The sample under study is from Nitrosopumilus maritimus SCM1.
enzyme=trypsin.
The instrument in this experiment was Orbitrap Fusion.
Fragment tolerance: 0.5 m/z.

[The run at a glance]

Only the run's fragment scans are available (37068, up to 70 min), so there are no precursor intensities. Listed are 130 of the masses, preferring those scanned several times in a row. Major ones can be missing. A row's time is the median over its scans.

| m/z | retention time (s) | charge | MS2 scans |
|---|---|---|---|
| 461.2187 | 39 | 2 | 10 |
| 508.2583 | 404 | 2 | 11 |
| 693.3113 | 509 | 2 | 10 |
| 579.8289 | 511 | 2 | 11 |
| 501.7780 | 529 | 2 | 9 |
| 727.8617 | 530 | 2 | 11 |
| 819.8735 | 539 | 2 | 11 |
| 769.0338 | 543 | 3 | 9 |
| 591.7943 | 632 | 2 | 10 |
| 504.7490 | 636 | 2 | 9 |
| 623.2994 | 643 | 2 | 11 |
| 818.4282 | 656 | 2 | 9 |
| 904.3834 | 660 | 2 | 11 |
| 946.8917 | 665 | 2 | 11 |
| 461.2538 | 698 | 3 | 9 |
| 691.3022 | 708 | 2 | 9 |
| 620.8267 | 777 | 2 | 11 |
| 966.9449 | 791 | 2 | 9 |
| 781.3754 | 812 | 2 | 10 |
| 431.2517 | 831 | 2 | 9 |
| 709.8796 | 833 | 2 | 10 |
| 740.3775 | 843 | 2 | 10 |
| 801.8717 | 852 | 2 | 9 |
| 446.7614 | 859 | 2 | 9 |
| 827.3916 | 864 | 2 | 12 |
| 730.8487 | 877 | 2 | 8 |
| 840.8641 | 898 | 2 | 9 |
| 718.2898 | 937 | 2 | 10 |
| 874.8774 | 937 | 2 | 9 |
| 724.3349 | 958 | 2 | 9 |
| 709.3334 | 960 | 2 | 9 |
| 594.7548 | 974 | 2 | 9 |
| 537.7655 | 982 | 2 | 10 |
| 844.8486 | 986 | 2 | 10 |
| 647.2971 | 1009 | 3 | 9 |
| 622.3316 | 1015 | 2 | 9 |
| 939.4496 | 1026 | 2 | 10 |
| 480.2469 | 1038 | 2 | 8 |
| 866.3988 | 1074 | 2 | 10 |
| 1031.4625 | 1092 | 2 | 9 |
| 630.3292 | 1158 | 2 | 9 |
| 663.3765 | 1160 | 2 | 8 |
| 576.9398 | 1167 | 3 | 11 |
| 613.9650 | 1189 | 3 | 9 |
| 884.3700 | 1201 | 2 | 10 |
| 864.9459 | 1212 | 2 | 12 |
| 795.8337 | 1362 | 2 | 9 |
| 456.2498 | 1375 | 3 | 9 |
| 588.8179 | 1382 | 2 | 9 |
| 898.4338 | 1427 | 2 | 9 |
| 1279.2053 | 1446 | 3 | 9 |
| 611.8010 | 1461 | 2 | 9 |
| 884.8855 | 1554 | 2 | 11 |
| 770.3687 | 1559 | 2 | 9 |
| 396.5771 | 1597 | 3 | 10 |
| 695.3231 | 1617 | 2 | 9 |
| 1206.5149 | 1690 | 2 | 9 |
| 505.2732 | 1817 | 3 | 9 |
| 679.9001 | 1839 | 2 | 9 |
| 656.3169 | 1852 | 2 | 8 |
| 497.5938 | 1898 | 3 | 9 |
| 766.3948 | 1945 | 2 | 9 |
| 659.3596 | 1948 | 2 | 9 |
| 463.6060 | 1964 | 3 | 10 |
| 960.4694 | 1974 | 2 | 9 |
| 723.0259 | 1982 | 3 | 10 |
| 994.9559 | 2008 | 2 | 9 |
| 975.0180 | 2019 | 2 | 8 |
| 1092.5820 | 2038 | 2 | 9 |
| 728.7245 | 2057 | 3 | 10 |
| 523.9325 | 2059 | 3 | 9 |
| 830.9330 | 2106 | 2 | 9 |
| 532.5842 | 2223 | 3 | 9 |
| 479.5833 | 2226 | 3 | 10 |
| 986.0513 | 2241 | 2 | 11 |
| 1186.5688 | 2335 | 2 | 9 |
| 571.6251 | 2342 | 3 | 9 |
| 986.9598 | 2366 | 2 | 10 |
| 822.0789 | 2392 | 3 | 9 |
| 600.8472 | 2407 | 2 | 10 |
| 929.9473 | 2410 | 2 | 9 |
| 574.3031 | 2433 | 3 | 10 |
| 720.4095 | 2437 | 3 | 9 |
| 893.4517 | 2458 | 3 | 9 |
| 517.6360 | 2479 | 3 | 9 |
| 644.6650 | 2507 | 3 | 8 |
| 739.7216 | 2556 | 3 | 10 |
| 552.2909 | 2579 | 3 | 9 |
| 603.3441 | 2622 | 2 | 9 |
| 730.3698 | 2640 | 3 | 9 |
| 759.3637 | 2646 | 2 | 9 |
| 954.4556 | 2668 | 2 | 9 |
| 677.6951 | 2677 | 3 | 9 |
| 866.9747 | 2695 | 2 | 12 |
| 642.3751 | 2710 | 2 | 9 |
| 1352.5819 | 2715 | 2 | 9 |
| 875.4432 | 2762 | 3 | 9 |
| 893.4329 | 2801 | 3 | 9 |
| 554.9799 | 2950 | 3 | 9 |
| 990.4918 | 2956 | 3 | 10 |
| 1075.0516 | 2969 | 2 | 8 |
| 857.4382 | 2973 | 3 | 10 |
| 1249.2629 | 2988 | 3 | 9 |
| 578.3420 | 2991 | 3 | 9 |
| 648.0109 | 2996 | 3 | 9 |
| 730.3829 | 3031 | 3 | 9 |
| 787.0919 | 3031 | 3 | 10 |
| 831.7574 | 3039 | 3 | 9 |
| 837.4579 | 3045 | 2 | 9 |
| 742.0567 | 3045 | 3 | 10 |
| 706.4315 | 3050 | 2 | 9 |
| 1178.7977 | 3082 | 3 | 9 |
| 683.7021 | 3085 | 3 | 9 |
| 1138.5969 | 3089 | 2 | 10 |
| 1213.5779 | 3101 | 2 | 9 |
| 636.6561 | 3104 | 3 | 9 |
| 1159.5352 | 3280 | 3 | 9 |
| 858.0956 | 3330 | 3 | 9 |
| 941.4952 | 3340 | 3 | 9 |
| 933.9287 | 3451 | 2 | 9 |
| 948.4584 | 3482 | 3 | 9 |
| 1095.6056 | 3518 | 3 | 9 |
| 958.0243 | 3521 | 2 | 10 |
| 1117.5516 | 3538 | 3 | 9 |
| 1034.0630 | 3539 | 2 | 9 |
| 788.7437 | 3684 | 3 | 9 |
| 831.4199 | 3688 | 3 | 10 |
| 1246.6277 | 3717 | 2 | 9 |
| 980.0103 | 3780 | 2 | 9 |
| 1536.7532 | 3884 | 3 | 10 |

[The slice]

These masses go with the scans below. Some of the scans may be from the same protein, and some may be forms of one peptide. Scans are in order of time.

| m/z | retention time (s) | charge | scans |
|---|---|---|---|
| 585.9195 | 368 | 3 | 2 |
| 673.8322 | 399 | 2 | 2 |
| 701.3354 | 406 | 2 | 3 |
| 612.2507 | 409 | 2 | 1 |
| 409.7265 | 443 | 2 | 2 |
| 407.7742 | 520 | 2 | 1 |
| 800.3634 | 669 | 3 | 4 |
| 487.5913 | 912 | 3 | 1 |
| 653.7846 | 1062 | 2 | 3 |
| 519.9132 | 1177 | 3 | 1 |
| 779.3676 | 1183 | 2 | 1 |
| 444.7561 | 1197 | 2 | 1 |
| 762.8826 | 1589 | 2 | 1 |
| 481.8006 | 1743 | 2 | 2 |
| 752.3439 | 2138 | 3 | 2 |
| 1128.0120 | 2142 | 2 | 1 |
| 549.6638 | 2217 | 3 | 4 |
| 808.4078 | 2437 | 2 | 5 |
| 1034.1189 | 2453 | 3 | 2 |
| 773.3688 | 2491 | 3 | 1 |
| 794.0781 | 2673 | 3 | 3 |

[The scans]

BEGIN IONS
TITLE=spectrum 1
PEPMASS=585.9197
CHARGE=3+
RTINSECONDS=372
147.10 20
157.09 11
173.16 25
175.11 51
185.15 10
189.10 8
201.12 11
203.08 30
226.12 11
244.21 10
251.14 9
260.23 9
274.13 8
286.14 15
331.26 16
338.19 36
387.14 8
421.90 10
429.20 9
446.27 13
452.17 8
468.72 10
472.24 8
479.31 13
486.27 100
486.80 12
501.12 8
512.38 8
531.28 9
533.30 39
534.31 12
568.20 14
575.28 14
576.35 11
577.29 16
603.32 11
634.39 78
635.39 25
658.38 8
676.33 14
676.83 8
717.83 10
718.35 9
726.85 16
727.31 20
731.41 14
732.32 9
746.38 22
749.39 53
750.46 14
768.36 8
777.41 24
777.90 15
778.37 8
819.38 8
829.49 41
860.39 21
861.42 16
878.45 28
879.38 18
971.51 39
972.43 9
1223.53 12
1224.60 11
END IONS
Peak labels:
  147.10 y1
  260.23 y2
  331.26 y3
  446.27 y4
  634.39 y6
  749.39 y7
  676.33 y12^2
  727.31 y13^2
  777.41 y14^2
  203.08 b2
  731.41 y7-H2O
  768.36 y14-H2O^2
  185.15 b2-H2O
  286.14 b3-H2O
  387.14 b4-H2O
  175.11 a2
  533.30 y5 or b5
  603.32 b11-H2O^2 or y11-H2O^2
  860.39 b8-H2O or y8-H2O
  878.45 y8 or b8
  1223.53 y11 or b11
  635.39 y6+i
  750.46 y7+i
Leading candidate: DSTTKDDDEDTSDALK (confidence 99%)
Source protein: Threonine--tRNA ligase (thrS, A9A2B1)

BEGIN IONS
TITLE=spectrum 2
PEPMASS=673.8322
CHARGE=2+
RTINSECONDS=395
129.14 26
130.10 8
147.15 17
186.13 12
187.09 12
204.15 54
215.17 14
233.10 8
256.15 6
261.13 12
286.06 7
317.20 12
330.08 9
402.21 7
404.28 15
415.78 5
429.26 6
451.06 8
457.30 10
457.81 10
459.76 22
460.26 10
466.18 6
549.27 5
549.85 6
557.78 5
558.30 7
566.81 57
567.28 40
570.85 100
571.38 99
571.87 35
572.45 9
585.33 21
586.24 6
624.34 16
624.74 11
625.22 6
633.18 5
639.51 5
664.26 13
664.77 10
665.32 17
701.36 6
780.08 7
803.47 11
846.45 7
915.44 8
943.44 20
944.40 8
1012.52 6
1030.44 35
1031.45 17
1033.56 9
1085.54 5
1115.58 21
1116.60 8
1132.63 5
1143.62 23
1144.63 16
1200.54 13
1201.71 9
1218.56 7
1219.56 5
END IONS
Peak labels:
  147.15 y1
  204.15 y2
  317.20 y3
  404.28 y4
  803.47 y7
  402.21 y7^2
  459.76 y8^2
  1033.56 y9
  1132.63 y10
  566.81 y10^2
  624.34 y11^2
  215.17 b2
  429.26 b4
  943.44 b8
  1030.44 b9
  1143.62 b10
  1200.54 b11
  129.14 y1-H2O
  186.13 y2-H2O
  557.78 y10-H2O^2
  1012.52 b9-H2O
  286.06 a3
  915.44 a8
  187.09 a2 or y2-NH3
  1115.58 y10-NH3 or a10
  664.77 prec-H2O^2
  944.40 b8+i
  1031.45 b9+i
  1144.63 b10+i
  1201.71 b11+i
Leading candidate: VDVDDRNESIGK (confidence 99%)
Source protein: Threonine--tRNA ligase (thrS, A9A2B1)

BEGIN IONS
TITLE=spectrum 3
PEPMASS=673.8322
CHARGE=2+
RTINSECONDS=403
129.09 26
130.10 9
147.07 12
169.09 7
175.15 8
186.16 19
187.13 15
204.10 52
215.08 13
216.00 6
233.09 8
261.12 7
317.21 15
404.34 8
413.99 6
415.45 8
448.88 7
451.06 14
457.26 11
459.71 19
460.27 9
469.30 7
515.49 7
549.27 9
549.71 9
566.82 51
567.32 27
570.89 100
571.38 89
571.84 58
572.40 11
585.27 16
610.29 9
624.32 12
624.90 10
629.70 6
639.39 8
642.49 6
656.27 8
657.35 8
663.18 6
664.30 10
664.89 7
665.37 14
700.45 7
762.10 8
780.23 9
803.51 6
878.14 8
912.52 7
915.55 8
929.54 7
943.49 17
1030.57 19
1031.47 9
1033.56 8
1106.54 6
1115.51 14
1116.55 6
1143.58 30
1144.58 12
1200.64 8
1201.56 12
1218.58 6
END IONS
Same precursor as scan 2 and at about the same time. Shared peaks include that scan's y2, y3, y4, y7, y8^2, y9, y10^2 and y11^2.
Peak labels:
  147.07 y1
  204.10 y2
  317.21 y3
  404.34 y4
  803.51 y7
  459.71 y8^2
  1033.56 y9
  566.82 y10^2
  624.32 y11^2
  215.08 b2
  700.45 b6
  943.49 b8
  1030.57 b9
  1143.58 b10
  1200.64 b11
  129.09 y1-H2O
  186.16 y2-H2O
  1115.51 y10-NH3 or a10
  664.89 prec-H2O^2
  1031.47 b9+i
  1144.58 b10+i
Leading candidate: VDVDDRNESIGK (confidence 99%)
Source protein: Threonine--tRNA ligase (thrS, A9A2B1)

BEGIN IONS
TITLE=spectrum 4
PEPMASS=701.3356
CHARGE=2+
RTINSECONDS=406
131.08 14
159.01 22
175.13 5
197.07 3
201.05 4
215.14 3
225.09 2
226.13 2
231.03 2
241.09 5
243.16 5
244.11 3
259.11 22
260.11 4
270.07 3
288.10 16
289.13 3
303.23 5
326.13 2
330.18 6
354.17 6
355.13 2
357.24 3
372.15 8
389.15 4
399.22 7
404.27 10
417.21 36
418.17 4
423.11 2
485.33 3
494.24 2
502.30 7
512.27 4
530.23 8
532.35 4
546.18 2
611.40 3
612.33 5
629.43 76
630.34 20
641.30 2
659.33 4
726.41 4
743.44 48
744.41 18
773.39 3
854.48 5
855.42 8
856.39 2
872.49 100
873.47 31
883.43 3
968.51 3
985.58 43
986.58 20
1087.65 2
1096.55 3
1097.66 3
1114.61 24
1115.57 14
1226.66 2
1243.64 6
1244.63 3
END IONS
Peak labels:
  175.13 y1
  303.23 y2
  404.27 y3
  532.35 y4
  629.43 y5
  743.44 y6
  872.49 y7
  985.58 y8
  1114.61 y9
  1243.64 y10
  159.01 b2
  288.10 b3
  417.21 b4
  530.23 b5
  659.33 b6
  773.39 b7
  611.40 y5-H2O
  612.33 y5-NH3
  726.41 y6-NH3
  854.48 y7-H2O
  855.42 y7-NH3
  968.51 y8-NH3
  1096.55 y9-H2O
  1226.66 y10-NH3
  270.07 b3-H2O
  399.22 b4-H2O
  512.27 b5-H2O
  641.30 b6-H2O
  131.08 a2
  389.15 a4
  502.30 a5
  418.17 b4+i
  630.34 y5+i
  744.41 y6+i
  856.39 y7-NH3+i
  873.47 y7+i
  986.58 y8+i
  1115.57 y9+i
  1244.63 y10+i
Leading candidate: SAEEIENPQTQR (confidence 99%)
Source protein: Threonine--tRNA ligase (thrS, A9A2B1)

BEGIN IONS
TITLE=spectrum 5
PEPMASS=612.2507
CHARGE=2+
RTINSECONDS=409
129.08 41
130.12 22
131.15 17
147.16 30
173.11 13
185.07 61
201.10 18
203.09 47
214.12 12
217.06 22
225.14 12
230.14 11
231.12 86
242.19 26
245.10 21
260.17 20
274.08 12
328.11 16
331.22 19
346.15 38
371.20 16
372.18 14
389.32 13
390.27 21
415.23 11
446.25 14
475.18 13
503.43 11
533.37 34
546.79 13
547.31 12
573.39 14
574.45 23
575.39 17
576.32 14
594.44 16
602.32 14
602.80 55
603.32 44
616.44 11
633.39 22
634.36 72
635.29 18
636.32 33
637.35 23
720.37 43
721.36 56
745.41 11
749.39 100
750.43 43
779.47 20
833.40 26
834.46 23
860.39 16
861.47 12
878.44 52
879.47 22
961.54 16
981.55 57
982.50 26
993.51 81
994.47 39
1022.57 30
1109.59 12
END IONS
Relative to scan 1, this peptide measures about 532.25 Da lighter. The peaks in common include scan 1's y1, y2, y3, y4, y6 and y7.
Peak labels:
  147.16 y1
  260.17 y2
  331.22 y3
  446.25 y4
  533.37 y5
  634.36 y6
  749.39 y7
  878.44 y8
  993.51 y9
  231.12 b2
  346.15 b3
  475.18 b4
  129.08 y1-H2O
  242.19 y2-H2O
  328.11 b3-H2O
  203.09 a2
  602.80 prec-H2O^2
  635.29 y6+i
  750.43 y7+i
  879.47 y8+i
  994.47 y9+i
Leading candidate: DDDEDTSDALK (confidence 99%)
Source protein: Threonine--tRNA ligase (thrS, A9A2B1)

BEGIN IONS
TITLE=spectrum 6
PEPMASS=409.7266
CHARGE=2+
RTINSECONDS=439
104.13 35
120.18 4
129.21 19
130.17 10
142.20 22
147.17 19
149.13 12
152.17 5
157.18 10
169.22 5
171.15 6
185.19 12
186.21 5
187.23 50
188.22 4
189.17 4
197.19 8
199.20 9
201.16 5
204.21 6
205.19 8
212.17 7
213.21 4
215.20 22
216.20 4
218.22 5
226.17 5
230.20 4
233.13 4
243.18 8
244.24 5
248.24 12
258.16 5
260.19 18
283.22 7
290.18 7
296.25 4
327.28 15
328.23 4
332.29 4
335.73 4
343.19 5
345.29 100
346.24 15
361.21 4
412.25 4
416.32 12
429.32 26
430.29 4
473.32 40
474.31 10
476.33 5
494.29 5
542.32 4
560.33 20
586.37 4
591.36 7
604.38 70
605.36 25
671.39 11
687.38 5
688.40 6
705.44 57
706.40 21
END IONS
Peak labels:
  147.17 y1
  248.24 y2
  345.29 y3
  416.32 y4
  473.32 y5
  604.38 y6
  705.44 y7
  215.20 b2
  346.24 b3
  474.31 b5
  129.21 y1-H2O
  230.20 y2-H2O
  327.28 y3-H2O
  586.37 y6-H2O
  687.38 y7-H2O
  688.40 y7-NH3
  197.19 b2-H2O
  187.23 a2
  104.13 immonium M
  605.36 y6+i
  706.40 y7+i
Leading candidate: ITMGAPTK (confidence 99%)
Source protein: Uncharacterized protein (Nmar_1081, A9A4J9)

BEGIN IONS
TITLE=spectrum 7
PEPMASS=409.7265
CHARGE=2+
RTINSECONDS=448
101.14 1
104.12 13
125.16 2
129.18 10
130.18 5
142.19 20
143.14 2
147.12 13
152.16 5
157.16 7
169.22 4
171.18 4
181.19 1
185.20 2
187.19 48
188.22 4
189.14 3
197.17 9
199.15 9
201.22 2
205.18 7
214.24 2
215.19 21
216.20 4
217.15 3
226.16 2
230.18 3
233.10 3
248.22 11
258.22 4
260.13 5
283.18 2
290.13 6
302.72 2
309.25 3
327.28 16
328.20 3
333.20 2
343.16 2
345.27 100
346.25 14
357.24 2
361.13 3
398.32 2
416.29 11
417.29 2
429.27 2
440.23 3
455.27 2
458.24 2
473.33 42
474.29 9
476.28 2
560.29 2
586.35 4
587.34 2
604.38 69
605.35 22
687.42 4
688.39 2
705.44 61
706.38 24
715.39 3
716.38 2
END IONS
The same precursor as scan 6 and at about the same time. Shared peaks include that scan's b5, y1, y2, y3, y4, y5, y6 and y7.
Peak labels:
  147.12 y1
  248.22 y2
  345.27 y3
  416.29 y4
  473.33 y5
  604.38 y6
  705.44 y7
  215.19 b2
  346.25 b3
  474.29 b5
  129.18 y1-H2O
  230.18 y2-H2O
  327.28 y3-H2O
  586.35 y6-H2O
  687.42 y7-H2O
  197.17 b2-H2O
  187.19 a2
  104.12 immonium M
  417.29 y4+i
  605.35 y6+i
  706.38 y7+i
Leading candidate: ITMGAPTK (confidence 99%)
Source protein: Uncharacterized protein (Nmar_1081, A9A4J9)

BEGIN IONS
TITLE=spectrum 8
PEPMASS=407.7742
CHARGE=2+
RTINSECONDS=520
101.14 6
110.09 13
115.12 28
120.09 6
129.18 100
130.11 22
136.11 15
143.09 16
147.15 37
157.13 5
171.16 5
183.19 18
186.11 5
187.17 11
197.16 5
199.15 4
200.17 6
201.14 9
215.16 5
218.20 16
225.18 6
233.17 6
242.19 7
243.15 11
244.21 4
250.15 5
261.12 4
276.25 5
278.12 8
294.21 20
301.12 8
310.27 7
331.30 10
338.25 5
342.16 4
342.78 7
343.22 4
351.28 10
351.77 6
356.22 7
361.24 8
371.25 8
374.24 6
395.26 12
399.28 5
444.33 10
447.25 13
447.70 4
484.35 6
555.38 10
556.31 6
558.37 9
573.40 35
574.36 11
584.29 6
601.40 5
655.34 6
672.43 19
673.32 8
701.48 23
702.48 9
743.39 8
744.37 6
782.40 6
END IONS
Peak labels:
  147.15 y1
  218.20 y2
  331.30 y3
  444.33 y4
  573.40 y5
  701.48 y6
  351.28 y6^2
  242.19 b2
  371.25 b3
  484.35 b4
  129.18 y1-H2O
  200.17 y2-H2O
  201.14 y2-NH3
  555.38 y5-H2O
  225.18 b2-NH3
  574.36 y5+i
  702.48 y6+i
Leading candidate: LKELLAK (confidence 90%)

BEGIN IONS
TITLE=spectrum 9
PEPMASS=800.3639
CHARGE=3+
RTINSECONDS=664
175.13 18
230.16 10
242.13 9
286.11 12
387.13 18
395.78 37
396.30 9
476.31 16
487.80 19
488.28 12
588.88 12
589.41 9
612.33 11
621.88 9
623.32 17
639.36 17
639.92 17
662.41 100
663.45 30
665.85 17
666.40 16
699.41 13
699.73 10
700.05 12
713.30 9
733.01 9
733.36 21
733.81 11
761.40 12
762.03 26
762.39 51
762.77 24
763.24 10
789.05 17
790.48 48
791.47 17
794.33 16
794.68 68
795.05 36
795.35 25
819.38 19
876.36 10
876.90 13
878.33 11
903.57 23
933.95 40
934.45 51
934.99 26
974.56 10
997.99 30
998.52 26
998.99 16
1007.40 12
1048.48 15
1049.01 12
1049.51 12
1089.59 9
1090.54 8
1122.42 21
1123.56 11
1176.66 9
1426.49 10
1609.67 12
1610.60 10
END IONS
Compared with scan 1, this peptide measures about 643.33 Da heavier. Moved by the same mass, divided by the ion's charge: scan 1's y1 to 790.48 (y7 here), y2 to 903.57 (y8 here), y3 to 974.56 (y9 here), y4 to 1089.59 (y10 here), y12^2 to 997.99 (y18^2 here).
Peak labels:
  175.13 y1
  476.31 y4
  662.41 y6
  790.48 y7
  395.78 y7^2
  903.57 y8
  974.56 y9
  487.80 y9^2
  1089.59 y10
  1176.66 y11
  588.88 y11^2
  639.36 y12^2
  761.40 y14^2
  819.38 y15^2
  876.90 y16^2
  933.95 y17^2
  623.32 y17^3
  997.99 y18^2
  665.85 y18^3
  1048.48 y19^2
  733.36 y20^3
  762.39 y21^3
  878.33 b8
  1007.40 b9
  1122.42 b10
  612.33 b11^2
  713.30 b13^2
  1609.67 b15
  286.11 b3-H2O
  794.68 prec-H2O^3
  663.45 y6+i
  791.47 y7+i
  1123.56 b10+i
  1610.60 b15+i
Leading candidate: DSTTKDDDEDTSDALKGESTIR (confidence 99%)
Source protein: Threonine--tRNA ligase (thrS, A9A2B1)

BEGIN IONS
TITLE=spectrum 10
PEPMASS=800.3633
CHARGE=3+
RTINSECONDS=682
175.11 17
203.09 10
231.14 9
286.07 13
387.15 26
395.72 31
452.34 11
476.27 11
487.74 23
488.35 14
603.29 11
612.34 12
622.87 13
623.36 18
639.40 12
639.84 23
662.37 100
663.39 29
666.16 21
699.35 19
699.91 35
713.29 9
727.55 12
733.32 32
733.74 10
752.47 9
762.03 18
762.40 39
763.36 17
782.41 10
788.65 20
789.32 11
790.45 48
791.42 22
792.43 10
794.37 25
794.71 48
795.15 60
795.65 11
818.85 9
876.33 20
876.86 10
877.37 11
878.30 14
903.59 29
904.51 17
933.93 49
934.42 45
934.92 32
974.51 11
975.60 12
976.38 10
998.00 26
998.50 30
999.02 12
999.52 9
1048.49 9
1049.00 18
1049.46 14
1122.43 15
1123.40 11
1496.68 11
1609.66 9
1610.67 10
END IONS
Same precursor as scan 9 and at about the same time. Shared peaks include that scan's y9^2, y12^2, y17^2, y17^3, y18^2, y19^2, y20^3 and y21^3.
Peak labels:
  175.11 y1
  476.27 y4
  662.37 y6
  790.45 y7
  395.72 y7^2
  903.59 y8
  452.34 y8^2
  974.51 y9
  487.74 y9^2
  639.40 y12^2
  818.85 y15^2
  876.33 y16^2
  933.93 y17^2
  623.36 y17^3
  998.00 y18^2
  1048.49 y19^2
  733.32 y20^3
  762.40 y21^3
  203.09 b2
  878.30 b8
  1122.43 b10
  612.34 b11^2
  713.29 b13^2
  1496.68 b14
  1609.66 b15
  752.47 y14-H2O^2
  286.07 b3-H2O
  603.29 b11-H2O^2
  387.15 b4-H2O or y11-H2O^3
  794.71 prec-H2O^3
  663.39 y6+i
  791.42 y7+i
  904.51 y8+i
  1123.40 b10+i
  1610.67 b15+i
Leading candidate: DSTTKDDDEDTSDALKGESTIR (confidence 99%)
Source protein: Threonine--tRNA ligase (thrS, A9A2B1)

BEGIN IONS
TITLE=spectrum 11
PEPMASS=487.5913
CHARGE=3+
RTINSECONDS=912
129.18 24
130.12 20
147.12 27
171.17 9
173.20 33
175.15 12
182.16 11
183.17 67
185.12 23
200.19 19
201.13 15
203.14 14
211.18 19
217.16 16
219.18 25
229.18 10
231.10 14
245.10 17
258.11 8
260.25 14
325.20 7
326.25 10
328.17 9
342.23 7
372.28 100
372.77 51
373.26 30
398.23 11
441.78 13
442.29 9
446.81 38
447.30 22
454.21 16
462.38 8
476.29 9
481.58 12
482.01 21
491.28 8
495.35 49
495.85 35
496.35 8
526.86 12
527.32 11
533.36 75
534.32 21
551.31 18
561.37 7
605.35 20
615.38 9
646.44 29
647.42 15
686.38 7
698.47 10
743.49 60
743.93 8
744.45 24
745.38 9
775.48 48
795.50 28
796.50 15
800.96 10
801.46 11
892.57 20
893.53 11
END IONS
Peak labels:
  147.12 y1
  462.38 y4
  561.37 y5
  698.47 y6
  795.50 y7
  398.23 y7^2
  892.57 y8
  446.81 y8^2
  495.35 y9^2
  129.18 y1-H2O
  211.18 b2-NH3
  326.25 b3-NH3
  454.21 b4-H2O
  200.19 a2
  796.50 y7+i
  893.53 y8+i
Leading candidate: QVDEPPPHVALMK (confidence 99%)
Source protein: Threonine--tRNA ligase (thrS, A9A2B1)

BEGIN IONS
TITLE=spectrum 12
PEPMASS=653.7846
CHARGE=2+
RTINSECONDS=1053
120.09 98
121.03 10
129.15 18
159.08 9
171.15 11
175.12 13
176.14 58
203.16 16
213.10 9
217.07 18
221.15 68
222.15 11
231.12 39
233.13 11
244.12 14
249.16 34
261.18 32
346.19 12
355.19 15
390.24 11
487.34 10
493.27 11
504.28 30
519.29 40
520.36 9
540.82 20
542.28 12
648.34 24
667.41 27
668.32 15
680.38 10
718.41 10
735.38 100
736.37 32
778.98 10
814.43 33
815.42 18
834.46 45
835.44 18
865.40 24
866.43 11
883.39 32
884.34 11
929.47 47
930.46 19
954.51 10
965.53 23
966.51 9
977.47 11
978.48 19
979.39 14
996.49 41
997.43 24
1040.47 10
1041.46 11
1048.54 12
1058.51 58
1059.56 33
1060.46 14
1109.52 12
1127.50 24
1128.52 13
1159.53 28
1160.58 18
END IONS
Peak labels:
  261.18 y2
  390.24 y3
  504.28 y4
  667.41 y5
  814.43 y6
  929.47 y7
  1058.51 y8
  1159.53 y9
  249.16 b2
  493.27 b4
  129.15 y1-H2O
  1040.47 y8-H2O
  1041.46 y8-NH3
  231.12 b2-H2O
  221.15 a2
  668.32 y5+i
  815.42 y6+i
  930.46 y7+i
  1059.56 y8+i
Leading candidate: FTEDFYNENK (confidence 99%)
Source protein: Threonine--tRNA ligase (thrS, A9A2B1)

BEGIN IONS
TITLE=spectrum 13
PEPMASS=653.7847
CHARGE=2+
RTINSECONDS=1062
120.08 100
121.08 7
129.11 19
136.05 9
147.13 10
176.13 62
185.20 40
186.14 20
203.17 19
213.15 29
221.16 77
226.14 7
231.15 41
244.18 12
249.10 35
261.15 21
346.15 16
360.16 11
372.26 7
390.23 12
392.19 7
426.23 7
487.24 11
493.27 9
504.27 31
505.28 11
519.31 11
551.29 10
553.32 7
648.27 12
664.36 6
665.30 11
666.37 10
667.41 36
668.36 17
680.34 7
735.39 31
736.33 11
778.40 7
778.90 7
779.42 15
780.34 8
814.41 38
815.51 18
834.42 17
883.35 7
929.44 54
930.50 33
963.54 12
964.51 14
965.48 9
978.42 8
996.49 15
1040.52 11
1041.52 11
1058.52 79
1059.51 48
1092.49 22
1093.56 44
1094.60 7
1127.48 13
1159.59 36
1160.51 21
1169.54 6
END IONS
Same precursor as scan 12 and at about the same time. Recurring here: that scan's y2, y3, y4, y5, y6, y7, y8 and y9.
Peak labels:
  147.13 y1
  261.15 y2
  390.23 y3
  504.27 y4
  667.41 y5
  814.41 y6
  929.44 y7
  1058.52 y8
  1159.59 y9
  249.10 b2
  493.27 b4
  1160.51 b9
  129.11 y1-H2O
  244.18 y2-NH3
  372.26 y3-H2O
  487.24 y4-NH3
  1040.52 y8-H2O
  1041.52 y8-NH3
  231.15 b2-H2O
  360.16 b3-H2O
  221.16 a2
  136.05 immonium Y
  505.28 y4+i
  668.36 y5+i
  815.51 y6+i
  930.50 y7+i
  1059.51 y8+i
Leading candidate: FTEDFYNENK (confidence 99%)
Source protein: Threonine--tRNA ligase (thrS, A9A2B1)

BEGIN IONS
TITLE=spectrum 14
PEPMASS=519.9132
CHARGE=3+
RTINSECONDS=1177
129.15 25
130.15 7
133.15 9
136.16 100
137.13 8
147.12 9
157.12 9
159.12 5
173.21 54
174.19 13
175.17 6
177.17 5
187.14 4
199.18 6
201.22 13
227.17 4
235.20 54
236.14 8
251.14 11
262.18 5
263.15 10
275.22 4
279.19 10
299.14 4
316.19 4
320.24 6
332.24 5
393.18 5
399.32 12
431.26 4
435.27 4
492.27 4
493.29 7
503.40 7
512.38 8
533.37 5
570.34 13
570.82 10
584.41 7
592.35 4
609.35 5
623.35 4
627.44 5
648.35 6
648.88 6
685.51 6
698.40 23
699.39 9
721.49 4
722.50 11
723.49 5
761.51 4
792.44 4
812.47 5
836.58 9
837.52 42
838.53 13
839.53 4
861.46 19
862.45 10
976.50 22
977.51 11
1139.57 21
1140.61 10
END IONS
Peak labels:
  147.12 y1
  262.18 y2
  399.32 y3
  512.38 y4
  698.40 y6
  861.46 y7
  976.50 y8
  1139.57 y9
  570.34 y9^2
  648.35 y11^2
  263.15 b2
  320.24 b3
  129.15 y1-H2O
  623.35 y5-H2O
  235.20 a2
  136.16 immonium Y
  699.39 y6+i
  862.45 y7+i
  977.51 y8+i
  1140.61 y9+i
Leading candidate: YVGVYDYGELHDK (confidence 99%)
Source protein: Uncharacterized protein (Nmar_1574, A9A5Z2)

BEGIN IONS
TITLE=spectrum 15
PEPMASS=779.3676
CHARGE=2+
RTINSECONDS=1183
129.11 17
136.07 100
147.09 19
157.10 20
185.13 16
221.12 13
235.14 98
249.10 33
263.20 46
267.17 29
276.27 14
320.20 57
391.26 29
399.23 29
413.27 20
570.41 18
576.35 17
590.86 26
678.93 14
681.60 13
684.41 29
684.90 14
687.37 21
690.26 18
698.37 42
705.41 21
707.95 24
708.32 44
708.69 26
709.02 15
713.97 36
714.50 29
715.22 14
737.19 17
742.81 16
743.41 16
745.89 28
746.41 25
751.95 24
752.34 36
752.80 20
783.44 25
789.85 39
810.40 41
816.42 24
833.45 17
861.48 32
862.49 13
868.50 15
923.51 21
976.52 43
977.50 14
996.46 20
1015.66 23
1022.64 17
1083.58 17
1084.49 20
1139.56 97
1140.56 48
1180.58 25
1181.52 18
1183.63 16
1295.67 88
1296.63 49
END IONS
The same neutral mass as scan 14, at another charge and at about the same time. The peaks in common include scan 14's b3, y1, y3, y6, y7, y8, y9 and y9^2.
Peak labels:
  147.09 y1
  399.23 y3
  698.37 y6
  861.48 y7
  976.52 y8
  1139.56 y9
  570.41 y9^2
  1295.67 y11
  263.20 b2
  320.20 b3
  129.11 y1-H2O
  235.14 a2
  391.26 a4
  862.49 y7+i
  977.50 y8+i
  1140.56 y9+i
Leading candidate: YVGVYDYGELHDK (confidence 99%)
Source protein: Uncharacterized protein (Nmar_1574, A9A5Z2)

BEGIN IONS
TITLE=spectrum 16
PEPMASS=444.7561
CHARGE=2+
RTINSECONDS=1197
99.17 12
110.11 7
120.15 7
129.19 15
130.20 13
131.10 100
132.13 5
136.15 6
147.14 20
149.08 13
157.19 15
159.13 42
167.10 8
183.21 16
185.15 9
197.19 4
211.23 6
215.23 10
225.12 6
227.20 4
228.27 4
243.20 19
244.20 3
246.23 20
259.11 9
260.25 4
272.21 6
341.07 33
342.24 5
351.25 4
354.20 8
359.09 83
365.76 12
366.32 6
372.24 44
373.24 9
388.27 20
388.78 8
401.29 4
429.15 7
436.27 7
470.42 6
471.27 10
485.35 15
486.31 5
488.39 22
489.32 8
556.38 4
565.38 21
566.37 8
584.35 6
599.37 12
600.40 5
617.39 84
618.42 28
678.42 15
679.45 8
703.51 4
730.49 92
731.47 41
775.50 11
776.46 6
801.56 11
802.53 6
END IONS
Peak labels:
  147.14 y1
  246.23 y2
  488.39 y4
  617.39 y5
  730.49 y6
  365.76 y6^2
  801.56 y7
  159.13 b2
  272.21 b3
  401.29 b4
  129.19 y1-H2O
  470.42 y4-H2O
  599.37 y5-H2O
  131.10 a2
  489.32 y4+i
  618.42 y5+i
  731.47 y6+i
  802.53 y7+i
Leading candidate: SAIEELVK (confidence 99%)
Source protein: Threonine--tRNA ligase (thrS, A9A2B1)

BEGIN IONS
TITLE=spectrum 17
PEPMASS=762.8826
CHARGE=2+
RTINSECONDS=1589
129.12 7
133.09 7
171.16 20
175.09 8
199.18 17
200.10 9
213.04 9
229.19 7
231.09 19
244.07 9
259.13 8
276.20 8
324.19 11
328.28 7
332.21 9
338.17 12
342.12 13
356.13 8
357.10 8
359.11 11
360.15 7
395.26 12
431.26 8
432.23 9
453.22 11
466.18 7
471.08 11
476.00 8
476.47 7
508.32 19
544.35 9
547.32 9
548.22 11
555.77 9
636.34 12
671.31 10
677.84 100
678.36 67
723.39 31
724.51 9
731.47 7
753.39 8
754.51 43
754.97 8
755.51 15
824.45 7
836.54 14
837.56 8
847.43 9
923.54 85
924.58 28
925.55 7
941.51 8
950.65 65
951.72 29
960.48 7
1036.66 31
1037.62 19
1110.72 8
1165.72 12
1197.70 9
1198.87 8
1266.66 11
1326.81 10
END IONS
Peak labels:
  175.09 y1
  338.17 y2
  508.32 y4
  636.34 y5
  723.39 y6
  836.54 y7
  923.54 y8
  1036.66 y9
  1165.72 y10
  1266.66 y11
  259.13 b2
  360.15 b3
  342.12 b3-H2O
  671.31 b6-H2O
  231.09 a2
  332.21 a3
  724.51 y6+i
  837.56 y7+i
  924.58 y8+i
  1037.62 y9+i
Leading candidate: EETELSLSQAVYR (confidence 99%)
Source protein: Uncharacterized protein (Nmar_1574, A9A5Z2)

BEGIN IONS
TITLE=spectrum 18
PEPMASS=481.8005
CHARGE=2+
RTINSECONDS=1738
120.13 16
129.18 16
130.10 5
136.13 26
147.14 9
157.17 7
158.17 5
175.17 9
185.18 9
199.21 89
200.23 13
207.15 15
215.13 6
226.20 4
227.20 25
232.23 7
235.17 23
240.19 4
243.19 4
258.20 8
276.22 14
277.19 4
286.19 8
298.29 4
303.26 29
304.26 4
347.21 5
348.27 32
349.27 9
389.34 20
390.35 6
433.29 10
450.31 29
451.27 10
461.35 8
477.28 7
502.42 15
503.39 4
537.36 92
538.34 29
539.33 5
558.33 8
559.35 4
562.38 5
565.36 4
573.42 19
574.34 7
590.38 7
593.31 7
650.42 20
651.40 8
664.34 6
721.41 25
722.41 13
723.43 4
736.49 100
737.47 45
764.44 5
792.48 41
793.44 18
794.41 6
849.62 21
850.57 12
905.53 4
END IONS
Peak labels:
  147.14 y1
  276.22 y2
  389.34 y3
  502.42 y4
  573.42 y5
  736.49 y6
  849.62 y7
  227.20 b2
  390.35 b3
  461.35 b4
  129.18 y1-H2O
  258.20 y2-H2O
  199.21 a2
  136.13 immonium Y
  503.39 y4+i
  737.47 y6+i
  850.57 y7+i
Leading candidate: IIYALLEK (confidence 99%)
Source protein: Threonine--tRNA ligase (thrS, A9A2B1)

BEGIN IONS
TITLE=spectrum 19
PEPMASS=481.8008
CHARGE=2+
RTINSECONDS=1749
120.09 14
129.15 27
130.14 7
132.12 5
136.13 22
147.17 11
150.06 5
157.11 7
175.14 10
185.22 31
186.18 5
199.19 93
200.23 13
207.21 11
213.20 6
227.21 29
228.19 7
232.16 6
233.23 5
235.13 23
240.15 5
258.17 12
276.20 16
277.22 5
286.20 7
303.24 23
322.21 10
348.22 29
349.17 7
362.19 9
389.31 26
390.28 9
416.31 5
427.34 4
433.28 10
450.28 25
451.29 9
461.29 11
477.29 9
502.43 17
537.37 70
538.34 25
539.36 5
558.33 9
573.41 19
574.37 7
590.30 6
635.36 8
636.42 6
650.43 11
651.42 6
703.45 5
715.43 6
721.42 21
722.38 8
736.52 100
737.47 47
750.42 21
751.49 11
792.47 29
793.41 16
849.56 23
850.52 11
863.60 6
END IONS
Same precursor as scan 18 and at about the same time. The peaks in common include scan 18's b4, y1, y2, y3, y4, y5, y6 and y7.
Peak labels:
  147.17 y1
  276.20 y2
  389.31 y3
  502.43 y4
  573.41 y5
  736.52 y6
  849.56 y7
  227.21 b2
  390.28 b3
  461.29 b4
  574.37 b5
  129.15 y1-H2O
  258.17 y2-H2O
  416.31 y7-H2O^2
  199.19 a2
  362.19 a3
  433.28 a4
  136.13 immonium Y
  737.47 y6+i
  850.52 y7+i
Leading candidate: IIYALLEK (confidence 99%)
Source protein: Threonine--tRNA ligase (thrS, A9A2B1)

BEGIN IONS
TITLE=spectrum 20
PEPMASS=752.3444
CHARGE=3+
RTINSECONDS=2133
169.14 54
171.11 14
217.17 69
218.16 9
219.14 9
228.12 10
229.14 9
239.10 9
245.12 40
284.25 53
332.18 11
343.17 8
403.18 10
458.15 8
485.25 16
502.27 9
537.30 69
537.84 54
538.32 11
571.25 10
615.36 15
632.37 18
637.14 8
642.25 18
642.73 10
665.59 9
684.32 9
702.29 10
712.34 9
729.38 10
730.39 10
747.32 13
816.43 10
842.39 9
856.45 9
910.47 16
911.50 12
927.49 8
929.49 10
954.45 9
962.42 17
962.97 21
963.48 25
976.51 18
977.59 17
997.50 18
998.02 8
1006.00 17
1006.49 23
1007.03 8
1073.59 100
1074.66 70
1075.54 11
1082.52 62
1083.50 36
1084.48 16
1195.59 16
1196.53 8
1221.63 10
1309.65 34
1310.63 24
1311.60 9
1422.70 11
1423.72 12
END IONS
Peak labels:
  284.25 y2
  485.25 y4
  632.37 y5
  747.32 y6
  910.47 y7
  1082.52 y9
  1195.59 y10
  1309.65 y11
  1422.70 y12
  856.45 y15^2
  962.42 y17^2
  642.25 y17^3
  1006.00 y18^2
  245.12 b2
  332.18 b3
  702.29 b7
  929.49 b17^2
  615.36 y5-NH3
  729.38 y6-H2O
  684.32 b7-H2O
  217.17 a2
  1083.50 y9+i
  1196.53 y10+i
  1310.63 y11+i
Leading candidate: IMSPDGTMINIGDYDFSNHK (confidence 99%)
Source protein: Threonine--tRNA ligase (thrS, A9A2B1)

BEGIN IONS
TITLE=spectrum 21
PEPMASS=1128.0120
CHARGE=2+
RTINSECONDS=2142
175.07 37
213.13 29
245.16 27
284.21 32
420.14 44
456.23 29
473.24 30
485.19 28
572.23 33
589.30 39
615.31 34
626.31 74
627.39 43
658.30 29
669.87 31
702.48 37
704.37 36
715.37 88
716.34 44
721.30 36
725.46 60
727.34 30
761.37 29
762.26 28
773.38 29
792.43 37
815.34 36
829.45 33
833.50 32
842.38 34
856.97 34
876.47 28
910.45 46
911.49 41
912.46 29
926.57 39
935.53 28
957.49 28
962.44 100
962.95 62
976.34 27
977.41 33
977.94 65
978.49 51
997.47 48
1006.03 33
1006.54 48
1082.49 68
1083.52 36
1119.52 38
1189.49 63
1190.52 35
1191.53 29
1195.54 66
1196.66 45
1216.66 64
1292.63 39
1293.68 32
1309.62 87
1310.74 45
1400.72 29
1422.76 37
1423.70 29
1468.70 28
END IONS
Same neutral mass as scan 20, at another charge and at about the same time. Recurring here: scan 20's y4, y7, y9, y10, y11, y12, y17^2 and y18^2.
Peak labels:
  284.21 y2
  485.19 y4
  910.45 y7
  1082.49 y9
  1195.54 y10
  1309.62 y11
  1422.76 y12
  962.44 y17^2
  1006.03 y18^2
  245.16 b2
  702.48 b7
  833.50 b8
  815.34 b8-H2O
  1083.52 y9+i
  1196.66 y10+i
  1310.74 y11+i
  1423.70 y12+i
Leading candidate: IMSPDGTMINIGDYDFSNHK (confidence 99%)
Source protein: Threonine--tRNA ligase (thrS, A9A2B1)

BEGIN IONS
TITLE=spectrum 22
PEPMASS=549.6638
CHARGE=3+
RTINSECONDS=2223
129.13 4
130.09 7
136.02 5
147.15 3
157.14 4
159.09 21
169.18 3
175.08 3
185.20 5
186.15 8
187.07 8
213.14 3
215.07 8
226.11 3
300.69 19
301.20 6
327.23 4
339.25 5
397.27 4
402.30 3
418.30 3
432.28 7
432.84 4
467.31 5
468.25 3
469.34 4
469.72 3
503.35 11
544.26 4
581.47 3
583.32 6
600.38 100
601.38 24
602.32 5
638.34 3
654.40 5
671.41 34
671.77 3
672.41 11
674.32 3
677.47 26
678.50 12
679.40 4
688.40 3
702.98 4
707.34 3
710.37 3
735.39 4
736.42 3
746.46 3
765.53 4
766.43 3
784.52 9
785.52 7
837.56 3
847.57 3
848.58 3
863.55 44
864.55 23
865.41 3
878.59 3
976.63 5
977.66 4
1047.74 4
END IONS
Peak labels:
  175.08 y1
  402.30 y3
  503.35 y4
  600.38 y5
  300.69 y5^2
  671.41 y6
  784.52 y7
  226.11 b2
  467.31 b4
  677.47 b6
  339.25 b6^2
  863.55 b7
  432.28 b7^2
  976.63 b8
  1047.74 b9
  157.14 y1-H2O
  583.32 y5-NH3
  654.40 y6-NH3
  159.09 immonium W
  601.38 y5+i
  678.50 b6+i
  864.55 b7+i
  977.66 b8+i
Leading candidate: KPQLPLWLAPTQVR (confidence 99%)
Source protein: Threonine--tRNA ligase (thrS, A9A2B1)

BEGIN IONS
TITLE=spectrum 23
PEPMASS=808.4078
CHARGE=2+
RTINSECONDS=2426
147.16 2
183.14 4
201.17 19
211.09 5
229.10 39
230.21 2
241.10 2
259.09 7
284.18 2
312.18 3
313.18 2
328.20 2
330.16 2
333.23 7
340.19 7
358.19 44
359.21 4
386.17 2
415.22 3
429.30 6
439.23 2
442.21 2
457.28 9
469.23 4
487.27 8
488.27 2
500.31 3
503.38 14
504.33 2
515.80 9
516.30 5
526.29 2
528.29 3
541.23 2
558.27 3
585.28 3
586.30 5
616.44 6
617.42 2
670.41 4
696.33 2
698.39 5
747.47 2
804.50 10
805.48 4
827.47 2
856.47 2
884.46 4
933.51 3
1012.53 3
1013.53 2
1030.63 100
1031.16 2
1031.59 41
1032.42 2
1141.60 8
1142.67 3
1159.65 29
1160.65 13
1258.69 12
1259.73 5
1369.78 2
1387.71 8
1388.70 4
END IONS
Peak labels:
  147.16 y1
  333.23 y2
  503.38 y4
  616.44 y5
  747.47 y6
  804.50 y7
  933.51 y8
  1030.63 y9
  515.80 y9^2
  1159.65 y10
  1258.69 y11
  1387.71 y12
  229.10 b2
  358.19 b3
  457.28 b4
  586.30 b5
  1012.53 y9-H2O
  1141.60 y10-H2O
  1369.78 y12-H2O
  211.09 b2-H2O
  340.19 b3-H2O
  439.23 b4-H2O
  201.17 a2
  330.16 a3
  558.27 a5
  359.21 b3+i
  504.33 y4+i
  617.42 y5+i
  805.48 y7+i
  1160.65 y10+i
  1259.73 y11+i
  1388.70 y12+i
Leading candidate: VEEVEPEGMIGLWK (confidence 99%)
Source protein: Uncharacterized protein (Nmar_1081, A9A4J9)

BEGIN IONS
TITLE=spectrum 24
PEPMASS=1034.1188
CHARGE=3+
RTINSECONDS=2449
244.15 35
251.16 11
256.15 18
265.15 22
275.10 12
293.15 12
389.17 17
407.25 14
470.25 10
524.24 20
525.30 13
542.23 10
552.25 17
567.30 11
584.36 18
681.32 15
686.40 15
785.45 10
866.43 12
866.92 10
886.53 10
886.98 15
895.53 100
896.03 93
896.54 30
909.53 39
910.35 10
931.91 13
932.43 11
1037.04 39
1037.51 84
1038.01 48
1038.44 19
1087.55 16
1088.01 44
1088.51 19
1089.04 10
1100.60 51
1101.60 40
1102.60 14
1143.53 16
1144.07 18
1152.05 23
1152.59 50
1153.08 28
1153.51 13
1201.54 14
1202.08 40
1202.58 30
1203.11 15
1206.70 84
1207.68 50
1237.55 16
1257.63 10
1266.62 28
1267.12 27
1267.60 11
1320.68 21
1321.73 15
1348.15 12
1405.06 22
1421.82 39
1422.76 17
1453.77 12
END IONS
Peak labels:
  686.40 y5
  785.45 y6
  1100.60 y9
  1237.55 y10
  1453.77 y12
  866.43 y14^2
  931.91 y15^2
  1037.04 y17^2
  1087.55 y18^2
  1152.05 y19^2
  1201.54 y20^2
  1405.06 y24^2
  293.15 b2
  407.25 b4
  275.10 b2-H2O
  389.17 b4-H2O
  552.25 b5-H2O
  681.32 b6-H2O
  265.15 a2
  1101.60 y9+i
Leading candidate: EYGGYEVETPIMYDSEHPSMVSYFNR (confidence 99%)
Source protein: Threonine--tRNA ligase (thrS, A9A2B1)

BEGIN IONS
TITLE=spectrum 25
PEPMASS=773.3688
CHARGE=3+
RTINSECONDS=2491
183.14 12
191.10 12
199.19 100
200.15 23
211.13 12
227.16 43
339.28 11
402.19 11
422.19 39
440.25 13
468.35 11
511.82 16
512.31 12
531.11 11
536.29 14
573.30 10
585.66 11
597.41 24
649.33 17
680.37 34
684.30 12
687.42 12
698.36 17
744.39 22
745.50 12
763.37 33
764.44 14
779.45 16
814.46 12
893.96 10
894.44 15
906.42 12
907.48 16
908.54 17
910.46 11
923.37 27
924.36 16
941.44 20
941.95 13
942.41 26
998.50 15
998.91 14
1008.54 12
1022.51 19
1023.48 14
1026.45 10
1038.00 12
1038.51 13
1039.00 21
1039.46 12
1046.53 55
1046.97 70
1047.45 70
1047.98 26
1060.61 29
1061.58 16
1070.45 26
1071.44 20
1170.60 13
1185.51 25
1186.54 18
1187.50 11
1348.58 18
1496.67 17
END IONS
Peak labels:
  422.19 y3
  649.33 y5
  763.37 y6
  923.37 y7
  1070.45 y8
  1185.51 y9
  1348.58 y10
  941.44 y14^2
  1046.53 y16^2
  227.16 b2
  199.19 a2
  698.36 b11^2 or y16^3
  764.44 y6+i
  924.36 y7+i
  1071.44 y8+i
  1186.54 y9+i
Leading candidate: IIPLKEEFYDFC(cam)NNLC(cam)DK (confidence 99%)
Source protein: Threonine--tRNA ligase (thrS, A9A2B1)

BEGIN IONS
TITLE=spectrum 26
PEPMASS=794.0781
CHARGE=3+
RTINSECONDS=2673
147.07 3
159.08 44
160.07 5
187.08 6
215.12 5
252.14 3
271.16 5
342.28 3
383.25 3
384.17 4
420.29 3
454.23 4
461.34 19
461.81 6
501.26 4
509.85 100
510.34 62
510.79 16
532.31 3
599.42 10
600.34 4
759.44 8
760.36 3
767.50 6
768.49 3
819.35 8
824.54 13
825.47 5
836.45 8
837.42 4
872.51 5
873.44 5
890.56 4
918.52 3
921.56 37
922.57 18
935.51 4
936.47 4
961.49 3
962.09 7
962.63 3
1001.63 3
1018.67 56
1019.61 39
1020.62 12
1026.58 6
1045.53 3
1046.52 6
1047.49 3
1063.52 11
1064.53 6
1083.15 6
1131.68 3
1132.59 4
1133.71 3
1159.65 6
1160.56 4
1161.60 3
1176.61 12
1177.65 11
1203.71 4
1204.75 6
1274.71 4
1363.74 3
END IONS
Peak labels:
  599.42 y5
  767.50 y7
  824.54 y8
  921.56 y9
  461.34 y9^2
  1018.67 y10
  509.85 y10^2
  1204.75 y11
  271.16 b3
  836.45 b8
  935.51 b9
  1063.52 b10
  1176.61 b11
  1001.63 y10-NH3
  918.52 b9-NH3
  1045.53 b10-H2O
  1159.65 b11-NH3
  342.28 a4
  159.08 immonium W
  600.34 y5+i
  768.49 y7+i
  825.47 y8+i
  837.42 b8+i
  922.57 y9+i
  1019.61 y10+i
  1064.53 b10+i
  1160.56 b11-NH3+i
  1177.65 b11+i
Leading candidate: VGNVGDYMVQLWPPGPAPNQIK (confidence 99%)
Source protein: Uncharacterized protein (Nmar_1081, A9A4J9)

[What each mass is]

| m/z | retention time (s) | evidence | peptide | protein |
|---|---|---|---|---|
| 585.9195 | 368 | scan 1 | DSTTKDDDEDTSDALK | thrS |
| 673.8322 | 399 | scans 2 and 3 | VDVDDRNESIGK | thrS |
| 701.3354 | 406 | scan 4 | SAEEIENPQTQR | thrS |
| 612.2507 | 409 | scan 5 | DDDEDTSDALK | thrS |
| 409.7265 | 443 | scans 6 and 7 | ITMGAPTK | Uncharacterized protein (A9A4J9) |
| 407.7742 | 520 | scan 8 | LKELLAK | - |
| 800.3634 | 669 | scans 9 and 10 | DSTTKDDDEDTSDALKGESTIR | thrS |
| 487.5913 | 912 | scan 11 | QVDEPPPHVALMK | thrS |
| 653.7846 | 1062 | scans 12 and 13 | FTEDFYNENK | thrS |
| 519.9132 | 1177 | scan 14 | YVGVYDYGELHDK | Uncharacterized protein (A9A5Z2) |
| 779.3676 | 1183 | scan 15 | YVGVYDYGELHDK | Uncharacterized protein (A9A5Z2) |
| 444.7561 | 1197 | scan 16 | SAIEELVK | thrS |
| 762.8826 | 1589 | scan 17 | EETELSLSQAVYR | Uncharacterized protein (A9A5Z2) |
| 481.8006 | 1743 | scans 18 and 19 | IIYALLEK | thrS |
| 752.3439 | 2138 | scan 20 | IMSPDGTMINIGDYDFSNHK | thrS |
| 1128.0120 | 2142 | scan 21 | IMSPDGTMINIGDYDFSNHK | thrS |
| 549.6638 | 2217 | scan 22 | KPQLPLWLAPTQVR | thrS |
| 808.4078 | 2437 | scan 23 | VEEVEPEGMIGLWK | Uncharacterized protein (A9A4J9) |
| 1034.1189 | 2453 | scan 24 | EYGGYEVETPIMYDSEHPSMVSYFNR | thrS |
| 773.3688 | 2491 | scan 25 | IIPLKEEFYDFC(cam)NNLC(cam)DK | thrS |
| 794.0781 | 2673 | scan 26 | VGNVGDYMVQLWPPGPAPNQIK | Uncharacterized protein (A9A4J9) |

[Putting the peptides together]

- Scans 1, 2, 3, 4, 5, 9, 10, 11, 12, 13, 16, 18, 19, 20, 21, 22, 24 and 25: 13 peptides of Threonine--tRNA ligase (thrS, A9A2B1). These scans cover residues 22-33, 136-157, 162-181, 196-208, 247-272, 386-403, 480-487, 497-528 and 536-547 of its 621 residues.
- Scans 6, 7, 23 and 26: 3 peptides of Uncharacterized protein (Nmar_1081, A9A4J9). These scans cover residues 38-67 and 74-87 of its 100 residues.
- Scans 14, 15 and 17: 2 peptides of Uncharacterized protein (Nmar_1574, A9A5Z2). These scans cover residues 19-31 and 43-55 of its 118 residues.